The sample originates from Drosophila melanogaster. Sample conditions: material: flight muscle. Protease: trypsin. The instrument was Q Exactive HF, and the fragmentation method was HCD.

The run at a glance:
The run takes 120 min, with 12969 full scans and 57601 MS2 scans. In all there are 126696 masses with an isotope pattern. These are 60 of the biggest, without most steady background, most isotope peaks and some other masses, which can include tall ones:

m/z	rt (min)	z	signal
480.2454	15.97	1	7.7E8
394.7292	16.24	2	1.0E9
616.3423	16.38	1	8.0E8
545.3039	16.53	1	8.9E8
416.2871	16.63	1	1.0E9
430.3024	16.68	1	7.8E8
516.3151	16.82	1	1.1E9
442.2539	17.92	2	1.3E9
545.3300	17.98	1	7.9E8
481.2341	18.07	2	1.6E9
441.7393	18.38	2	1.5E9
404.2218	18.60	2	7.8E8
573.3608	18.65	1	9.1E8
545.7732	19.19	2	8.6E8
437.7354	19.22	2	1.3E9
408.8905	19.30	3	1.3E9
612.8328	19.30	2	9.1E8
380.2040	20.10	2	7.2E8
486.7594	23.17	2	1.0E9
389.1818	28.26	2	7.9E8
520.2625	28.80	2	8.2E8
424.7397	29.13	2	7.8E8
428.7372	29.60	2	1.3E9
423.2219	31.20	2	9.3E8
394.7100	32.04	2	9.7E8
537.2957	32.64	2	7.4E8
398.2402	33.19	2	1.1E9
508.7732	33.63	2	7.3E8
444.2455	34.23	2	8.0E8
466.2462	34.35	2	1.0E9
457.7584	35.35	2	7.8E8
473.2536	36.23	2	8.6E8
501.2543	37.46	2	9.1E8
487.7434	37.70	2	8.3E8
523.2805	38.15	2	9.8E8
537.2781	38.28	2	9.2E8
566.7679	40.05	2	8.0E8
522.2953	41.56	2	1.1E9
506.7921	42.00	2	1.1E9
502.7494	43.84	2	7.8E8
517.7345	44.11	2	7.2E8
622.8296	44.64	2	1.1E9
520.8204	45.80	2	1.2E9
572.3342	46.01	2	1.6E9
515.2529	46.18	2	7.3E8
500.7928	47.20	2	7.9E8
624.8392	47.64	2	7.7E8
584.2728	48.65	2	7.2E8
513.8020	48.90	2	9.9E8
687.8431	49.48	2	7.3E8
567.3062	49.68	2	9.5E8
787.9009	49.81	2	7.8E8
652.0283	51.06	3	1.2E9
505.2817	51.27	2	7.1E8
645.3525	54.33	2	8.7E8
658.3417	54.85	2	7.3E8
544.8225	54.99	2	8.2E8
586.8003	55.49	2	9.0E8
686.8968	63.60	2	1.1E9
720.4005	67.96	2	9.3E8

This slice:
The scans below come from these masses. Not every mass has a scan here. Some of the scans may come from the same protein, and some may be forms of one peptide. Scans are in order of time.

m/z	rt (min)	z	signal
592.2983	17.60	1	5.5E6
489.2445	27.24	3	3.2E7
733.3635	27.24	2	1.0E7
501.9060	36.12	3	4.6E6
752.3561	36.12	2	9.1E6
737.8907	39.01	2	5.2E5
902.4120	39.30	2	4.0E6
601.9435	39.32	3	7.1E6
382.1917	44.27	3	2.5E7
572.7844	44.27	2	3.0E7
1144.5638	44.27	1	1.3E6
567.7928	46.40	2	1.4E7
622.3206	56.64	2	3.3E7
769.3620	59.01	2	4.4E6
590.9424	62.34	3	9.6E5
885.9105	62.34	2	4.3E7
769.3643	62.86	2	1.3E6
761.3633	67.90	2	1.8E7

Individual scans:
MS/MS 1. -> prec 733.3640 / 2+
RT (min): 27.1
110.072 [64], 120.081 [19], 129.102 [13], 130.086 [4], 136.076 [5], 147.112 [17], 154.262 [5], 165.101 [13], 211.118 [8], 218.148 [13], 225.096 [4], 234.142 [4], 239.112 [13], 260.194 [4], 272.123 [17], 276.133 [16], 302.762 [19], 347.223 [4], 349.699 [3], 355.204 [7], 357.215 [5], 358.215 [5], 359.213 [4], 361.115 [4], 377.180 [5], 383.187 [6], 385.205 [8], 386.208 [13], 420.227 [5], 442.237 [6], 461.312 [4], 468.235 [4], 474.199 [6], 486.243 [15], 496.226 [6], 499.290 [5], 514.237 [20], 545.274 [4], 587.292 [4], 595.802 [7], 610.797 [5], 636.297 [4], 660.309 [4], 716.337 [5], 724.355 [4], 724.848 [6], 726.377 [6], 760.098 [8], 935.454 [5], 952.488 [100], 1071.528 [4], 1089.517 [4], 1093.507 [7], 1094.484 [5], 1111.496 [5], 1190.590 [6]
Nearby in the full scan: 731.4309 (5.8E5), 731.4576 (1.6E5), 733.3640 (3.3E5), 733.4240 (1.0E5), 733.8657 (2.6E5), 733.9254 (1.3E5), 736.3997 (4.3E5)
Proposed peptides:
- FQTHPENGLSHAK (99%)
Explained peaks: 110.07 (immonium H), 120.08 (immonium F), 129.10 (y1-18), 130.09 (y1-17), 147.11 (y1), 211.12 (internal-TH-28), 218.15 (y2), 225.10 (internal-SH), 239.11 (internal-TH), 276.13 (b2), 355.20 (y3), 377.18 (b3), 442.24 (y4), 468.24 (y9-17(2+)), 486.24 (a4), 496.23 (b4-18), 514.24 (b4), 545.27 (y10(2+)), 587.29 (y11-17(2+)), 595.80 (y11(2+)), 660.31 (b12(2+)), 724.36 (precursor-18(2+)), 724.85 (precursor-17(2+)), 726.38 (y7), 935.45 (y9-17), 952.49 (y9), 1071.53 (y10-18), 1093.51 (b10-18), 1094.48 (b10-17), 1111.50 (b10), 1190.59 (y11)

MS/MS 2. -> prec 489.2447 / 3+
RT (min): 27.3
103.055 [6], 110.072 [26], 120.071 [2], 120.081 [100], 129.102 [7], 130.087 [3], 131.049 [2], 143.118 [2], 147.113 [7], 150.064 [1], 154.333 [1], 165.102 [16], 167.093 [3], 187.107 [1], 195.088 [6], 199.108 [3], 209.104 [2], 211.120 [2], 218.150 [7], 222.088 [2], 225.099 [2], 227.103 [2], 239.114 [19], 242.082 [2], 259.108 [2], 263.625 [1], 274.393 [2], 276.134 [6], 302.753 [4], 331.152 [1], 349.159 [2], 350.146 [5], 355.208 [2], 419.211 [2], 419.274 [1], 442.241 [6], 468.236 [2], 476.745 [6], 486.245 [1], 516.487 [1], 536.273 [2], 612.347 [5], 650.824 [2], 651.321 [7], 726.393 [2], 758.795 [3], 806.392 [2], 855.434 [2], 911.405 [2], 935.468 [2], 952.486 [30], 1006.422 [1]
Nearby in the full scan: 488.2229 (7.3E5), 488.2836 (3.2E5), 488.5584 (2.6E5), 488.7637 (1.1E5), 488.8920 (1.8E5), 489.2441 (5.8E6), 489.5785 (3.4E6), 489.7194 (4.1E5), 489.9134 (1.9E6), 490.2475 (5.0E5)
Same neutral mass as scan 1, at another charge and at about the same time. Recurring here: that scan's b2, y1, y2, y3, y4, y7 and y9.
Proposed peptides:
- FQTHPENGLSHAK (99%)
Explained peaks: 110.07 (immonium H), 120.08 (immonium F), 129.10 (y1-18), 130.09 (y1-17), 147.11 (y1), 199.11 (internal-PE-28), 209.10 (internal-HA), 211.12 (internal-TH-28), 218.15 (y2), 225.10 (internal-SH), 227.10 (internal-PE), 239.11 (internal-TH), 259.11 (b2-17), 276.13 (b2), 355.21 (y3), 419.21 (y8-18(2+)), 442.24 (y4), 468.24 (y9-17(2+)), 476.75 (y9(2+)), 536.27 (y10-18(2+)), 612.35 (y6), 650.82 (y12-18(2+)), 651.32 (y12-17(2+)), 726.39 (y7), 855.43 (y8), 911.41 (b8), 935.47 (y9-17), 952.49 (y9)

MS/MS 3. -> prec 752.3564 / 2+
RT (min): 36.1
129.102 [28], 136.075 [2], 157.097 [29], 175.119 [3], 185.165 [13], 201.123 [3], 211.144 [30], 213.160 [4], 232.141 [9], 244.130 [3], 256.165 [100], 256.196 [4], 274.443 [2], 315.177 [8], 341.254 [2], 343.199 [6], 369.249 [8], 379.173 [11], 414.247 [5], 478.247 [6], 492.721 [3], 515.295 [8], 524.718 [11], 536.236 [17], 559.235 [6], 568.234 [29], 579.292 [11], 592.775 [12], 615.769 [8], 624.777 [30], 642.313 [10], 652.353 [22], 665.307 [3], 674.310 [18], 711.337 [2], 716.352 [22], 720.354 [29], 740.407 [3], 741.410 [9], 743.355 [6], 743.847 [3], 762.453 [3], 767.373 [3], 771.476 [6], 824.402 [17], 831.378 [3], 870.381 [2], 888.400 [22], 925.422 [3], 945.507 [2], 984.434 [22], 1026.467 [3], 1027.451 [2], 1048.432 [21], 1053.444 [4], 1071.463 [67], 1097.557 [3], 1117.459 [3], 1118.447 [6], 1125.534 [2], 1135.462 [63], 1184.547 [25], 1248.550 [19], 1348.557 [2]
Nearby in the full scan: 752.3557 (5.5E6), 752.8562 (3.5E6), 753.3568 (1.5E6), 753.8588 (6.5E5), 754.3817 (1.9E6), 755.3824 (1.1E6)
Proposed peptides:
- GVVISC(+57.02)GDHTVM(+15.99)GR (99%)
Explained peaks: 129.10 (a2), 157.10 (b2), 175.12 (y1), 185.17 (internal-VI-28), 201.12 (internal-IS), 213.16 (internal-VI), 232.14 (y2), 256.17 (b3), 315.18 (y3-64), 341.25 (a4), 369.25 (b4), 379.17 (y3), 414.25 (y4-64), 478.25 (y4), 492.72 (y9-64(2+)), 515.30 (y5-64), 524.72 (y9(2+)), 536.24 (y10-64(2+)), 559.24 (y10-18(2+)), 568.23 (y10(2+)), 579.29 (y5), 592.78 (y11-64(2+)), 615.77 (y11-18(2+)), 624.78 (y11(2+)), 642.31 (y12-64(2+)), 652.35 (y6-64), 674.31 (y12(2+)), 716.35 (y6), 720.35 (precursor-64(2+)), 743.36 (precursor-18(2+)), 743.85 (precursor-17(2+)), 824.40 (y8-64), 831.38 (y7), 870.38 (y8-18), 888.40 (y8), 925.42 (b9), 984.43 (y9-64), 1026.47 (b10), 1048.43 (y9), 1071.46 (y10-64), 1117.46 (y10-18), 1125.53 (b11), 1135.46 (y10), 1184.55 (y11-64), 1248.55 (y11)

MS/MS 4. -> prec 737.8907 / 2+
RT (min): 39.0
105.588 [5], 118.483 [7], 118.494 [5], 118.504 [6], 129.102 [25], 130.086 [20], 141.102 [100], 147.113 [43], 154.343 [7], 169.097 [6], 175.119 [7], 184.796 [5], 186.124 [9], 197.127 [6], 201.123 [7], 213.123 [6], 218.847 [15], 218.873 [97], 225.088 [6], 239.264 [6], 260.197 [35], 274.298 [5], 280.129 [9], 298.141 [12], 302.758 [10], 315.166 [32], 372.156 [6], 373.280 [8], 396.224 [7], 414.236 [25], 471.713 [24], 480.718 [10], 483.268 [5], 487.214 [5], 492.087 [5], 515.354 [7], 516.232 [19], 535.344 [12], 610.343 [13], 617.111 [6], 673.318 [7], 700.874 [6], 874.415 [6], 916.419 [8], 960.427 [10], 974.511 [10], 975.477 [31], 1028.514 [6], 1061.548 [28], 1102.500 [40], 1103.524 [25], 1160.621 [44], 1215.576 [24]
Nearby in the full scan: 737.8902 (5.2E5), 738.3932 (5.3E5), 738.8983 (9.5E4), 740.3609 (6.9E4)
Proposed peptides:
- K(+57.02)EVSGDASEAALLK (80%)
- (+57.02)-KEVSGDASEAALLK (5%)
The doubt is over which residue is modified.
Explained peaks, assuming the first: 129.10 (y1-18), 130.09 (y1-17), 147.11 (y1), 260.20 (y2), 298.14 (b2-17), 315.17 (b2), 373.28 (y3), 396.22 (b3-18), 414.24 (b3), 471.71 (b9-18(2+)), 480.72 (b9(2+)), 515.35 (y5), 516.23 (b10(2+)), 673.32 (b6), 960.43 (b9), 974.51 (y10), 1061.55 (y11), 1102.50 (b11), 1160.62 (y12), 1215.58 (b12)

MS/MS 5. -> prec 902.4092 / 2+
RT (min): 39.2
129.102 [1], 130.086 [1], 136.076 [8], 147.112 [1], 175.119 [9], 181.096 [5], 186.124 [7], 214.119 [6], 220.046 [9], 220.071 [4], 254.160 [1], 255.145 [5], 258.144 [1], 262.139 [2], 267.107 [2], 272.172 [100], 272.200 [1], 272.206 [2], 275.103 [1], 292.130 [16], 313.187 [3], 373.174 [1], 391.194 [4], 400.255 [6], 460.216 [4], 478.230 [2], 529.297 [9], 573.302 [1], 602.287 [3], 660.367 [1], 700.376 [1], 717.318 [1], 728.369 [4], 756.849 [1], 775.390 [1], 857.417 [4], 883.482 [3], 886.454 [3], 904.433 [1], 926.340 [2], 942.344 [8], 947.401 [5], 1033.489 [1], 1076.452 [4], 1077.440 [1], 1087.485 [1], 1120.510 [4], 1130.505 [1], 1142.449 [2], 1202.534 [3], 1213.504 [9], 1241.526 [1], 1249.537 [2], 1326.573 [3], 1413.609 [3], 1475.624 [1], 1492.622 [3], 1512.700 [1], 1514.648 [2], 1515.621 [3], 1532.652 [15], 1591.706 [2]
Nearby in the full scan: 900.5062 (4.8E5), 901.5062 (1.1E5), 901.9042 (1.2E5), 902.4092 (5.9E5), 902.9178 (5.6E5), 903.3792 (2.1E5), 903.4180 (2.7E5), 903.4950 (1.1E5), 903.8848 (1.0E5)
Proposed peptides:
- YQVSIHETEDTNDPR (99%)
Explained peaks: 136.08 (immonium Y), 175.12 (y1), 254.16 (y2-18), 255.15 (y2-17), 267.11 (internal-HE), 272.17 (y2), 275.10 (b2-17), 292.13 (b2), 391.19 (b3), 460.22 (b4-18), 478.23 (b4), 573.30 (b5-18), 602.29 (y5), 700.38 (a6), 717.32 (y6), 728.37 (b6), 756.85 (y13(2+)), 857.42 (b7), 947.40 (y8), 1076.45 (y9), 1087.49 (b9), 1202.53 (b10), 1213.50 (y10), 1326.57 (y11), 1413.61 (y12), 1512.70 (y13), 1514.65 (b13-18), 1515.62 (b13-17), 1532.65 (b13)

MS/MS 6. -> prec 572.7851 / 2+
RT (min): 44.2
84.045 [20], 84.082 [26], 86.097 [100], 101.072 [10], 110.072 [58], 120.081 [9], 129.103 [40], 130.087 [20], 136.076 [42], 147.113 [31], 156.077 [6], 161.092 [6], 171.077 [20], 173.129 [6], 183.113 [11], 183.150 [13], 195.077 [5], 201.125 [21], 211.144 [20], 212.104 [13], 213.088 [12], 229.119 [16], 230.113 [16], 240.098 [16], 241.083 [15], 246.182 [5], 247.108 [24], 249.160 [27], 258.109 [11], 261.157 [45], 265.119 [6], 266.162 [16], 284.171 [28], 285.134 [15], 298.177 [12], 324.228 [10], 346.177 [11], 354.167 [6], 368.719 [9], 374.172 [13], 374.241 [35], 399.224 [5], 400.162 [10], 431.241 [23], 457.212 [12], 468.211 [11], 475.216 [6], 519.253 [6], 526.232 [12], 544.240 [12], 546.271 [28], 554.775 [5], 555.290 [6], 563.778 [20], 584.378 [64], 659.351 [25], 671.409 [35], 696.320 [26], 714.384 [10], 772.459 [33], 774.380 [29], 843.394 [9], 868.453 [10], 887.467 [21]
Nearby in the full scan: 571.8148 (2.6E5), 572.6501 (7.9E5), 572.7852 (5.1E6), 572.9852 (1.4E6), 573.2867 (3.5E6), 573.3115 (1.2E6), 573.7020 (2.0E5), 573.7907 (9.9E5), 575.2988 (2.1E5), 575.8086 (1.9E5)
Proposed peptides:
- QELDIDFHK (99%)
Explained peaks: 84.05 (immonium E-18), 84.08 (immonium K-17), 86.10 (immonium L/I), 101.07 (a1), 110.07 (immonium H), 120.08 (immonium F), 129.10 (y1-18), 130.09 (y1-17), 147.11 (y1), 201.13 (internal-LD-28), 229.12 (internal-LD), 230.11 (a2), 240.10 (b2-18), 241.08 (b2-17), 258.11 (b2), 266.16 (y2-18), 284.17 (y2), 285.13 (internal-FH), 354.17 (b3-17), 400.16 (internal-DFH), 431.24 (y3), 468.21 (b4-18), 546.27 (y4), 563.78 (precursor-18(2+)), 659.35 (y5), 696.32 (b6-18), 774.38 (y6), 843.39 (b7-18), 887.47 (y7)

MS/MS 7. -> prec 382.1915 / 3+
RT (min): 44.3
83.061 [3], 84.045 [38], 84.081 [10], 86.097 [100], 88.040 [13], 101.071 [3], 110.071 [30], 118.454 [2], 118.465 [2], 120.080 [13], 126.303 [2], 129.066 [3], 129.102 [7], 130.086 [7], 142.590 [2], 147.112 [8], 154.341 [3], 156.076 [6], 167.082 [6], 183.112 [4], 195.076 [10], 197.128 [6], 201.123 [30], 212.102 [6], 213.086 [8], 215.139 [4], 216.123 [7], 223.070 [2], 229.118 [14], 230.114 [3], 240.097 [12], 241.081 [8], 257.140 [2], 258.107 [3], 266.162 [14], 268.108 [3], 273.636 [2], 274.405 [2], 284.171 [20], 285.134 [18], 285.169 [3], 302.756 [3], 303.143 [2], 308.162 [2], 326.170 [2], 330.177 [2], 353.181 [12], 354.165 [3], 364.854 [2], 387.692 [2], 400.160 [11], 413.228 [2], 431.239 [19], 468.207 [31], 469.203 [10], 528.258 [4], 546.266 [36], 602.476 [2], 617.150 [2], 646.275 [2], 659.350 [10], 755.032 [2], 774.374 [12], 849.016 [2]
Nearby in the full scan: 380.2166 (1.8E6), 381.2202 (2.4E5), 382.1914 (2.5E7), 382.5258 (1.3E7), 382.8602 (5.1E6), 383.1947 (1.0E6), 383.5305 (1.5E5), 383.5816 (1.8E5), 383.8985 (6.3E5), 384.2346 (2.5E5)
The same neutral mass as scan 6, at another charge and at about the same time. The peaks in common include that scan's b2, y1, y2, y3, y4, y5 and y6.
Proposed peptides:
- QELDIDFHK (99%)
Explained peaks: 84.05 (immonium E-18), 84.08 (immonium K-17), 86.10 (immonium L/I), 88.04 (immonium D), 101.07 (a1), 110.07 (immonium H), 120.08 (immonium F), 129.10 (y1-18), 130.09 (y1-17), 142.59 (y2(2+)), 147.11 (y1), 201.12 (internal-LD-28), 216.12 (y3(2+)), 229.12 (internal-LD), 230.11 (a2), 240.10 (b2-18), 241.08 (b2-17), 257.14 (internal-FH-28), 258.11 (b2), 266.16 (y2-18), 273.64 (y4(2+)), 284.17 (y2), 285.13 (internal-FH), 330.18 (y5(2+)), 353.18 (b3-18), 354.17 (b3-17), 387.69 (y6(2+)), 400.16 (internal-DFH), 413.23 (y3-18), 431.24 (y3), 468.21 (b4-18), 528.26 (y4-18), 546.27 (y4), 659.35 (y5), 774.37 (y6)

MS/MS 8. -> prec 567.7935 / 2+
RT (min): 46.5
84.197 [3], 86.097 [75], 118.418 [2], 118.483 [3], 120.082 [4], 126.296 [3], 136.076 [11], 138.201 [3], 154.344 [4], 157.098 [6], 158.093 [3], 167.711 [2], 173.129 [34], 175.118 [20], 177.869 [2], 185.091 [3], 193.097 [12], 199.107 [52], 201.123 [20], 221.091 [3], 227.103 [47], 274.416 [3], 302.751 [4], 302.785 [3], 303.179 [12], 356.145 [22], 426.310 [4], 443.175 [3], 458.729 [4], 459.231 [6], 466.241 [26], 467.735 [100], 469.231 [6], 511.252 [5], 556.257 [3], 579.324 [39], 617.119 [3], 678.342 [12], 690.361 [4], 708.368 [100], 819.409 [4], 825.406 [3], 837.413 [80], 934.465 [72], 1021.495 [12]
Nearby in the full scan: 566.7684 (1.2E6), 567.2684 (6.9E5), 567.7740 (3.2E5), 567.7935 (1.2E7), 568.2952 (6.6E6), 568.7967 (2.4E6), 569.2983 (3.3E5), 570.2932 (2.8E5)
Proposed peptides:
- ISPEELYQR (99%)
Explained peaks: 86.10 (immonium L/I), 136.08 (immonium Y), 157.10 (internal-SP-28), 158.09 (y1-17), 173.13 (a2), 175.12 (y1), 185.09 (internal-SP), 199.11 (internal-PE-28), 201.12 (b2), 227.10 (internal-PE), 303.18 (y2), 356.15 (internal-PEE), 443.18 (internal-SPEE), 458.73 (y7-18(2+)), 466.24 (y3), 467.74 (y7(2+)), 469.23 (internal-PEEL), 511.25 (y8(2+)), 556.26 (b5), 579.32 (y4), 690.36 (y5-18), 708.37 (y5), 837.41 (y6), 934.47 (y7), 1021.50 (y8)

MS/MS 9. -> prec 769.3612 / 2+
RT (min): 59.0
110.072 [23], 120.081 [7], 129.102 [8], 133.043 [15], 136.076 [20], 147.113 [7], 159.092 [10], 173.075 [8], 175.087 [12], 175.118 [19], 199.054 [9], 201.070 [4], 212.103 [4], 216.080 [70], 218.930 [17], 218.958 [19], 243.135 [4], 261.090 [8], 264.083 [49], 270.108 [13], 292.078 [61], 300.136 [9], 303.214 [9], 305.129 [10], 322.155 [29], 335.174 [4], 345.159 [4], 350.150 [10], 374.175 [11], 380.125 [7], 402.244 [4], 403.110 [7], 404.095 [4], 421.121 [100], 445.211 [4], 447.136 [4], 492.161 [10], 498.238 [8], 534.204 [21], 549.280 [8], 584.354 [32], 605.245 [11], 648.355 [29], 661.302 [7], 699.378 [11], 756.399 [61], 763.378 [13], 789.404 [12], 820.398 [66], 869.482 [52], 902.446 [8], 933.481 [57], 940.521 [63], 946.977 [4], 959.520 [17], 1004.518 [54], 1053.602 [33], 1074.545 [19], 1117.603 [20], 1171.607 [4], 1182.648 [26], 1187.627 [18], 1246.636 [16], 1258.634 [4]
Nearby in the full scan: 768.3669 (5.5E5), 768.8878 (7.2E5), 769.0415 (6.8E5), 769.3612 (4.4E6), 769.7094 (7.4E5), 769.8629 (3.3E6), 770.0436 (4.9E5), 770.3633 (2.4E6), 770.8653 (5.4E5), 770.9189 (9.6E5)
Proposed peptides:
- C(+57.02)MELALGDVM(+15.99)NIR (99%)
Explained peaks: 133.04 (a1), 175.12 (y1), 243.14 (internal-EL), 261.09 (internal-ME), 264.08 (a2), 292.08 (b2), 374.18 (internal-MEL), 402.24 (y3), 403.11 (b3-18), 421.12 (b3), 445.21 (internal-MELA), 534.20 (b4), 549.28 (y4), 584.35 (y5-64), 605.25 (b5), 648.36 (y5), 699.38 (y6-64), 756.40 (y7-64), 763.38 (y6), 820.40 (y7), 869.48 (y8-64), 933.48 (y8), 940.52 (y9-64), 1004.52 (y9), 1053.60 (y10-64), 1117.60 (y10), 1182.65 (y11-64), 1246.64 (y11)

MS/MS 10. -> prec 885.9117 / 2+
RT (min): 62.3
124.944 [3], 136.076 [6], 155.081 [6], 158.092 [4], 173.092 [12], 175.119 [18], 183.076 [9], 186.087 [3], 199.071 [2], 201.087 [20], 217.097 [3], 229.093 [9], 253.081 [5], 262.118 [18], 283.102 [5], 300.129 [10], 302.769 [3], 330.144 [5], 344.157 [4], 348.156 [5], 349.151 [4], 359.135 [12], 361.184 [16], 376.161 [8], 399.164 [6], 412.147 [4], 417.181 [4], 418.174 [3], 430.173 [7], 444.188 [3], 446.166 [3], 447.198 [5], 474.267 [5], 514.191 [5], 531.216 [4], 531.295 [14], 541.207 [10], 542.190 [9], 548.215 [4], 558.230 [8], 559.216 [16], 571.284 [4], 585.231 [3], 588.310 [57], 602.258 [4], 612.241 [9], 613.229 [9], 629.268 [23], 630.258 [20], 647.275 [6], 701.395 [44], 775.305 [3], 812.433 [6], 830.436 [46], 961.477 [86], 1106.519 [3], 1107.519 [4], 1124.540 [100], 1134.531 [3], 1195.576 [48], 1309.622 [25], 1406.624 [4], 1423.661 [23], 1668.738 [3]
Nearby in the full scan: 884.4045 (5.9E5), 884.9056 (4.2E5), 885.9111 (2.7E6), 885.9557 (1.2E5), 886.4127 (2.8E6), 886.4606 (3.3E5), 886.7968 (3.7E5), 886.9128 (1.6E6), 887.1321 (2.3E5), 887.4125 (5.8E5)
Proposed peptides:
- EAFNNAYMELGGLGER (99%)
Explained peaks: 136.08 (immonium Y), 158.09 (y1-17), 173.09 (a2), 175.12 (y1), 183.08 (b2-18), 186.09 (internal-NA), 201.09 (b2), 229.09 (internal-NN), 262.12 (internal-FN), 300.13 (internal-NNA), 330.14 (b3-18), 344.16 (y3-17), 348.16 (b3), 349.15 (internal-NAY), 361.18 (y3), 376.16 (internal-FNN), 444.19 (b4-18), 447.20 (internal-AFNN), 474.27 (y4), 558.23 (b5-18), 559.22 (b5-17), 571.28 (y6-17), 588.31 (y6), 629.27 (b6-18), 647.28 (b6), 701.40 (y7), 812.43 (y8-18), 830.44 (y8), 961.48 (y9), 1107.52 (y10-17), 1124.54 (y10), 1195.58 (y11), 1309.62 (y12), 1406.62 (y13-17), 1423.66 (y13)

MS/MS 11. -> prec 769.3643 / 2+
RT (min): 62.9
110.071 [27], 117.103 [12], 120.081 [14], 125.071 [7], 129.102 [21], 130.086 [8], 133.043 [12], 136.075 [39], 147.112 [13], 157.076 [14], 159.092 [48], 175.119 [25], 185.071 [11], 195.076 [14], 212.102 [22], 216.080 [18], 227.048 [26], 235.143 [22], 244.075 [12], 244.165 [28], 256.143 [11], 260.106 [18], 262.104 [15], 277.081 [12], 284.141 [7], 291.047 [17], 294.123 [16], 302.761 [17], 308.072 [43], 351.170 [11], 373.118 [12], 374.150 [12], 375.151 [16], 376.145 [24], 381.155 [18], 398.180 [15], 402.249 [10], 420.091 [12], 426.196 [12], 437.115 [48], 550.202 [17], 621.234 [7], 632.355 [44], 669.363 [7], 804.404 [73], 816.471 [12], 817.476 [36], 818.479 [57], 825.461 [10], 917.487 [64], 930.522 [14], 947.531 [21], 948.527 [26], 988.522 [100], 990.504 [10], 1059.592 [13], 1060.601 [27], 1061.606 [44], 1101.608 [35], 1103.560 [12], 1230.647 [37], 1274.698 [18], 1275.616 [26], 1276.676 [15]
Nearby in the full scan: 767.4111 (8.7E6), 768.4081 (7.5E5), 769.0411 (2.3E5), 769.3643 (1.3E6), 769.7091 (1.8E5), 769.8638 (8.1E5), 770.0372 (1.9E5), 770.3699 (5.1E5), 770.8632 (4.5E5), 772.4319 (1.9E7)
Proposed peptides:
- C(+57.02)M(+15.99)ELALGDVMNIR (99%)
Explained peaks: 133.04 (a1), 175.12 (y1), 244.08 (b2-64), 308.07 (b2), 373.12 (b3-64), 402.25 (y3), 437.12 (b3), 550.20 (b4), 621.23 (b5), 632.36 (y5), 804.40 (y7), 917.49 (y8), 988.52 (y9), 1101.61 (y10), 1230.65 (y11)

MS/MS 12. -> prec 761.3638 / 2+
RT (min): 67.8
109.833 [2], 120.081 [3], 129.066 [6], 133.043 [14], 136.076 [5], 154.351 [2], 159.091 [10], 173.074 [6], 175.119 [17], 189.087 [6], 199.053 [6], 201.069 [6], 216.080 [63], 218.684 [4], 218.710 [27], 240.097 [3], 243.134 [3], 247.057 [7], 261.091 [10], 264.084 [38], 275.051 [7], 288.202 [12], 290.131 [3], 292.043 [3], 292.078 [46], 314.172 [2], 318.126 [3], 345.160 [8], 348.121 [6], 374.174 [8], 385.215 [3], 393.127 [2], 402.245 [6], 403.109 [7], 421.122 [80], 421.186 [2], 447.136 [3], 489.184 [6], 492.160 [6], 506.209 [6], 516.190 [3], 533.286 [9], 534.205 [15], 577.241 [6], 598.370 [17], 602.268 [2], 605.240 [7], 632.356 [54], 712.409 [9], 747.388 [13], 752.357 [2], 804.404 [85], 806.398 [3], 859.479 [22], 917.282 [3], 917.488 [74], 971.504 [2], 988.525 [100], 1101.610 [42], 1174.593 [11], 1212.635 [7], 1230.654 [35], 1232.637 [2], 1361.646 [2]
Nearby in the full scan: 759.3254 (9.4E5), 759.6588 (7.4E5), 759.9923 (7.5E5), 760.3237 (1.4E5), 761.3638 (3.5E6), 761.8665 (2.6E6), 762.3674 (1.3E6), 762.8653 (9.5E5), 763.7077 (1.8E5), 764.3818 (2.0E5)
Relative to scan 9, the neutral mass is about 15.99 Da lighter. The peaks in common include scan 9's b2, b3, b4, b5, y1 and y3. Shifted by that mass: that scan's y4 to 533.29, y5 to 632.36, y6 to 747.39, y7 to 804.40, y8 to 917.49.
Proposed peptides:
- C(+57.02)MELALGDVMNIR (99%)
Explained peaks: 133.04 (a1), 175.12 (y1), 243.13 (internal-EL), 261.09 (internal-ME), 264.08 (a2), 288.20 (y2), 292.08 (b2), 314.17 (internal-ELA), 345.16 (internal-VMN), 374.17 (internal-MEL), 385.22 (y3-17), 393.13 (a3), 402.25 (y3), 403.11 (b3-18), 421.12 (b3), 506.21 (a4), 516.19 (b4-18), 533.29 (y4), 534.21 (b4), 605.24 (b5), 632.36 (y5), 747.39 (y6), 752.36 (precursor-18(2+)), 804.40 (y7), 917.49 (y8), 971.50 (y9-17), 988.53 (y9), 1101.61 (y10), 1212.64 (y11-18), 1230.65 (y11)

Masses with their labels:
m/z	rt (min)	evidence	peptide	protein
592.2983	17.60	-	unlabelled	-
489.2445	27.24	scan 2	FQTHPENGLSHAK	Atpalpha
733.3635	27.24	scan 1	FQTHPENGLSHAK	Atpalpha
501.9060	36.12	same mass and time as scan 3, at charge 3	GVVISC(+57.02)GDHTVM(+15.99)GR	Atpalpha
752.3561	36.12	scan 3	GVVISC(+57.02)GDHTVM(+15.99)GR	Atpalpha
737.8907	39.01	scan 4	K(+57.02)EVSGDASEAALLK (site uncertain)	Atpalpha
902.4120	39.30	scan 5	YQVSIHETEDTNDPR	Atpalpha
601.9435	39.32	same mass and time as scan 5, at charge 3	YQVSIHETEDTNDPR	Atpalpha
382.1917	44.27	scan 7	QELDIDFHK	Atpalpha
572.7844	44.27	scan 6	QELDIDFHK	Atpalpha
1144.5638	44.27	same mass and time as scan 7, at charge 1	QELDIDFHK	Atpalpha
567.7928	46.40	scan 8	ISPEELYQR	Atpalpha
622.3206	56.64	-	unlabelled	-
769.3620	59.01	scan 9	C(+57.02)MELALGDVM(+15.99)NIR	Atpalpha
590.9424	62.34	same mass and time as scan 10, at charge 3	EAFNNAYMELGGLGER	Atpalpha
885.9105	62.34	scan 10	EAFNNAYMELGGLGER	Atpalpha
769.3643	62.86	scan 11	C(+57.02)M(+15.99)ELALGDVMNIR	Atpalpha
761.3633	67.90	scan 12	C(+57.02)MELALGDVMNIR	Atpalpha

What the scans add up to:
- Scans 1, 2, 3, 4, 5, 6, 7, 8, 9, 10, 11 and 12: 8 peptides of Sodium/potassium-transporting ATPase subunit alpha (Atpalpha, P13607). These scans cover residues 55-85, 274-287, 463-489, 506-520 and 554-569 of its 1041 residues.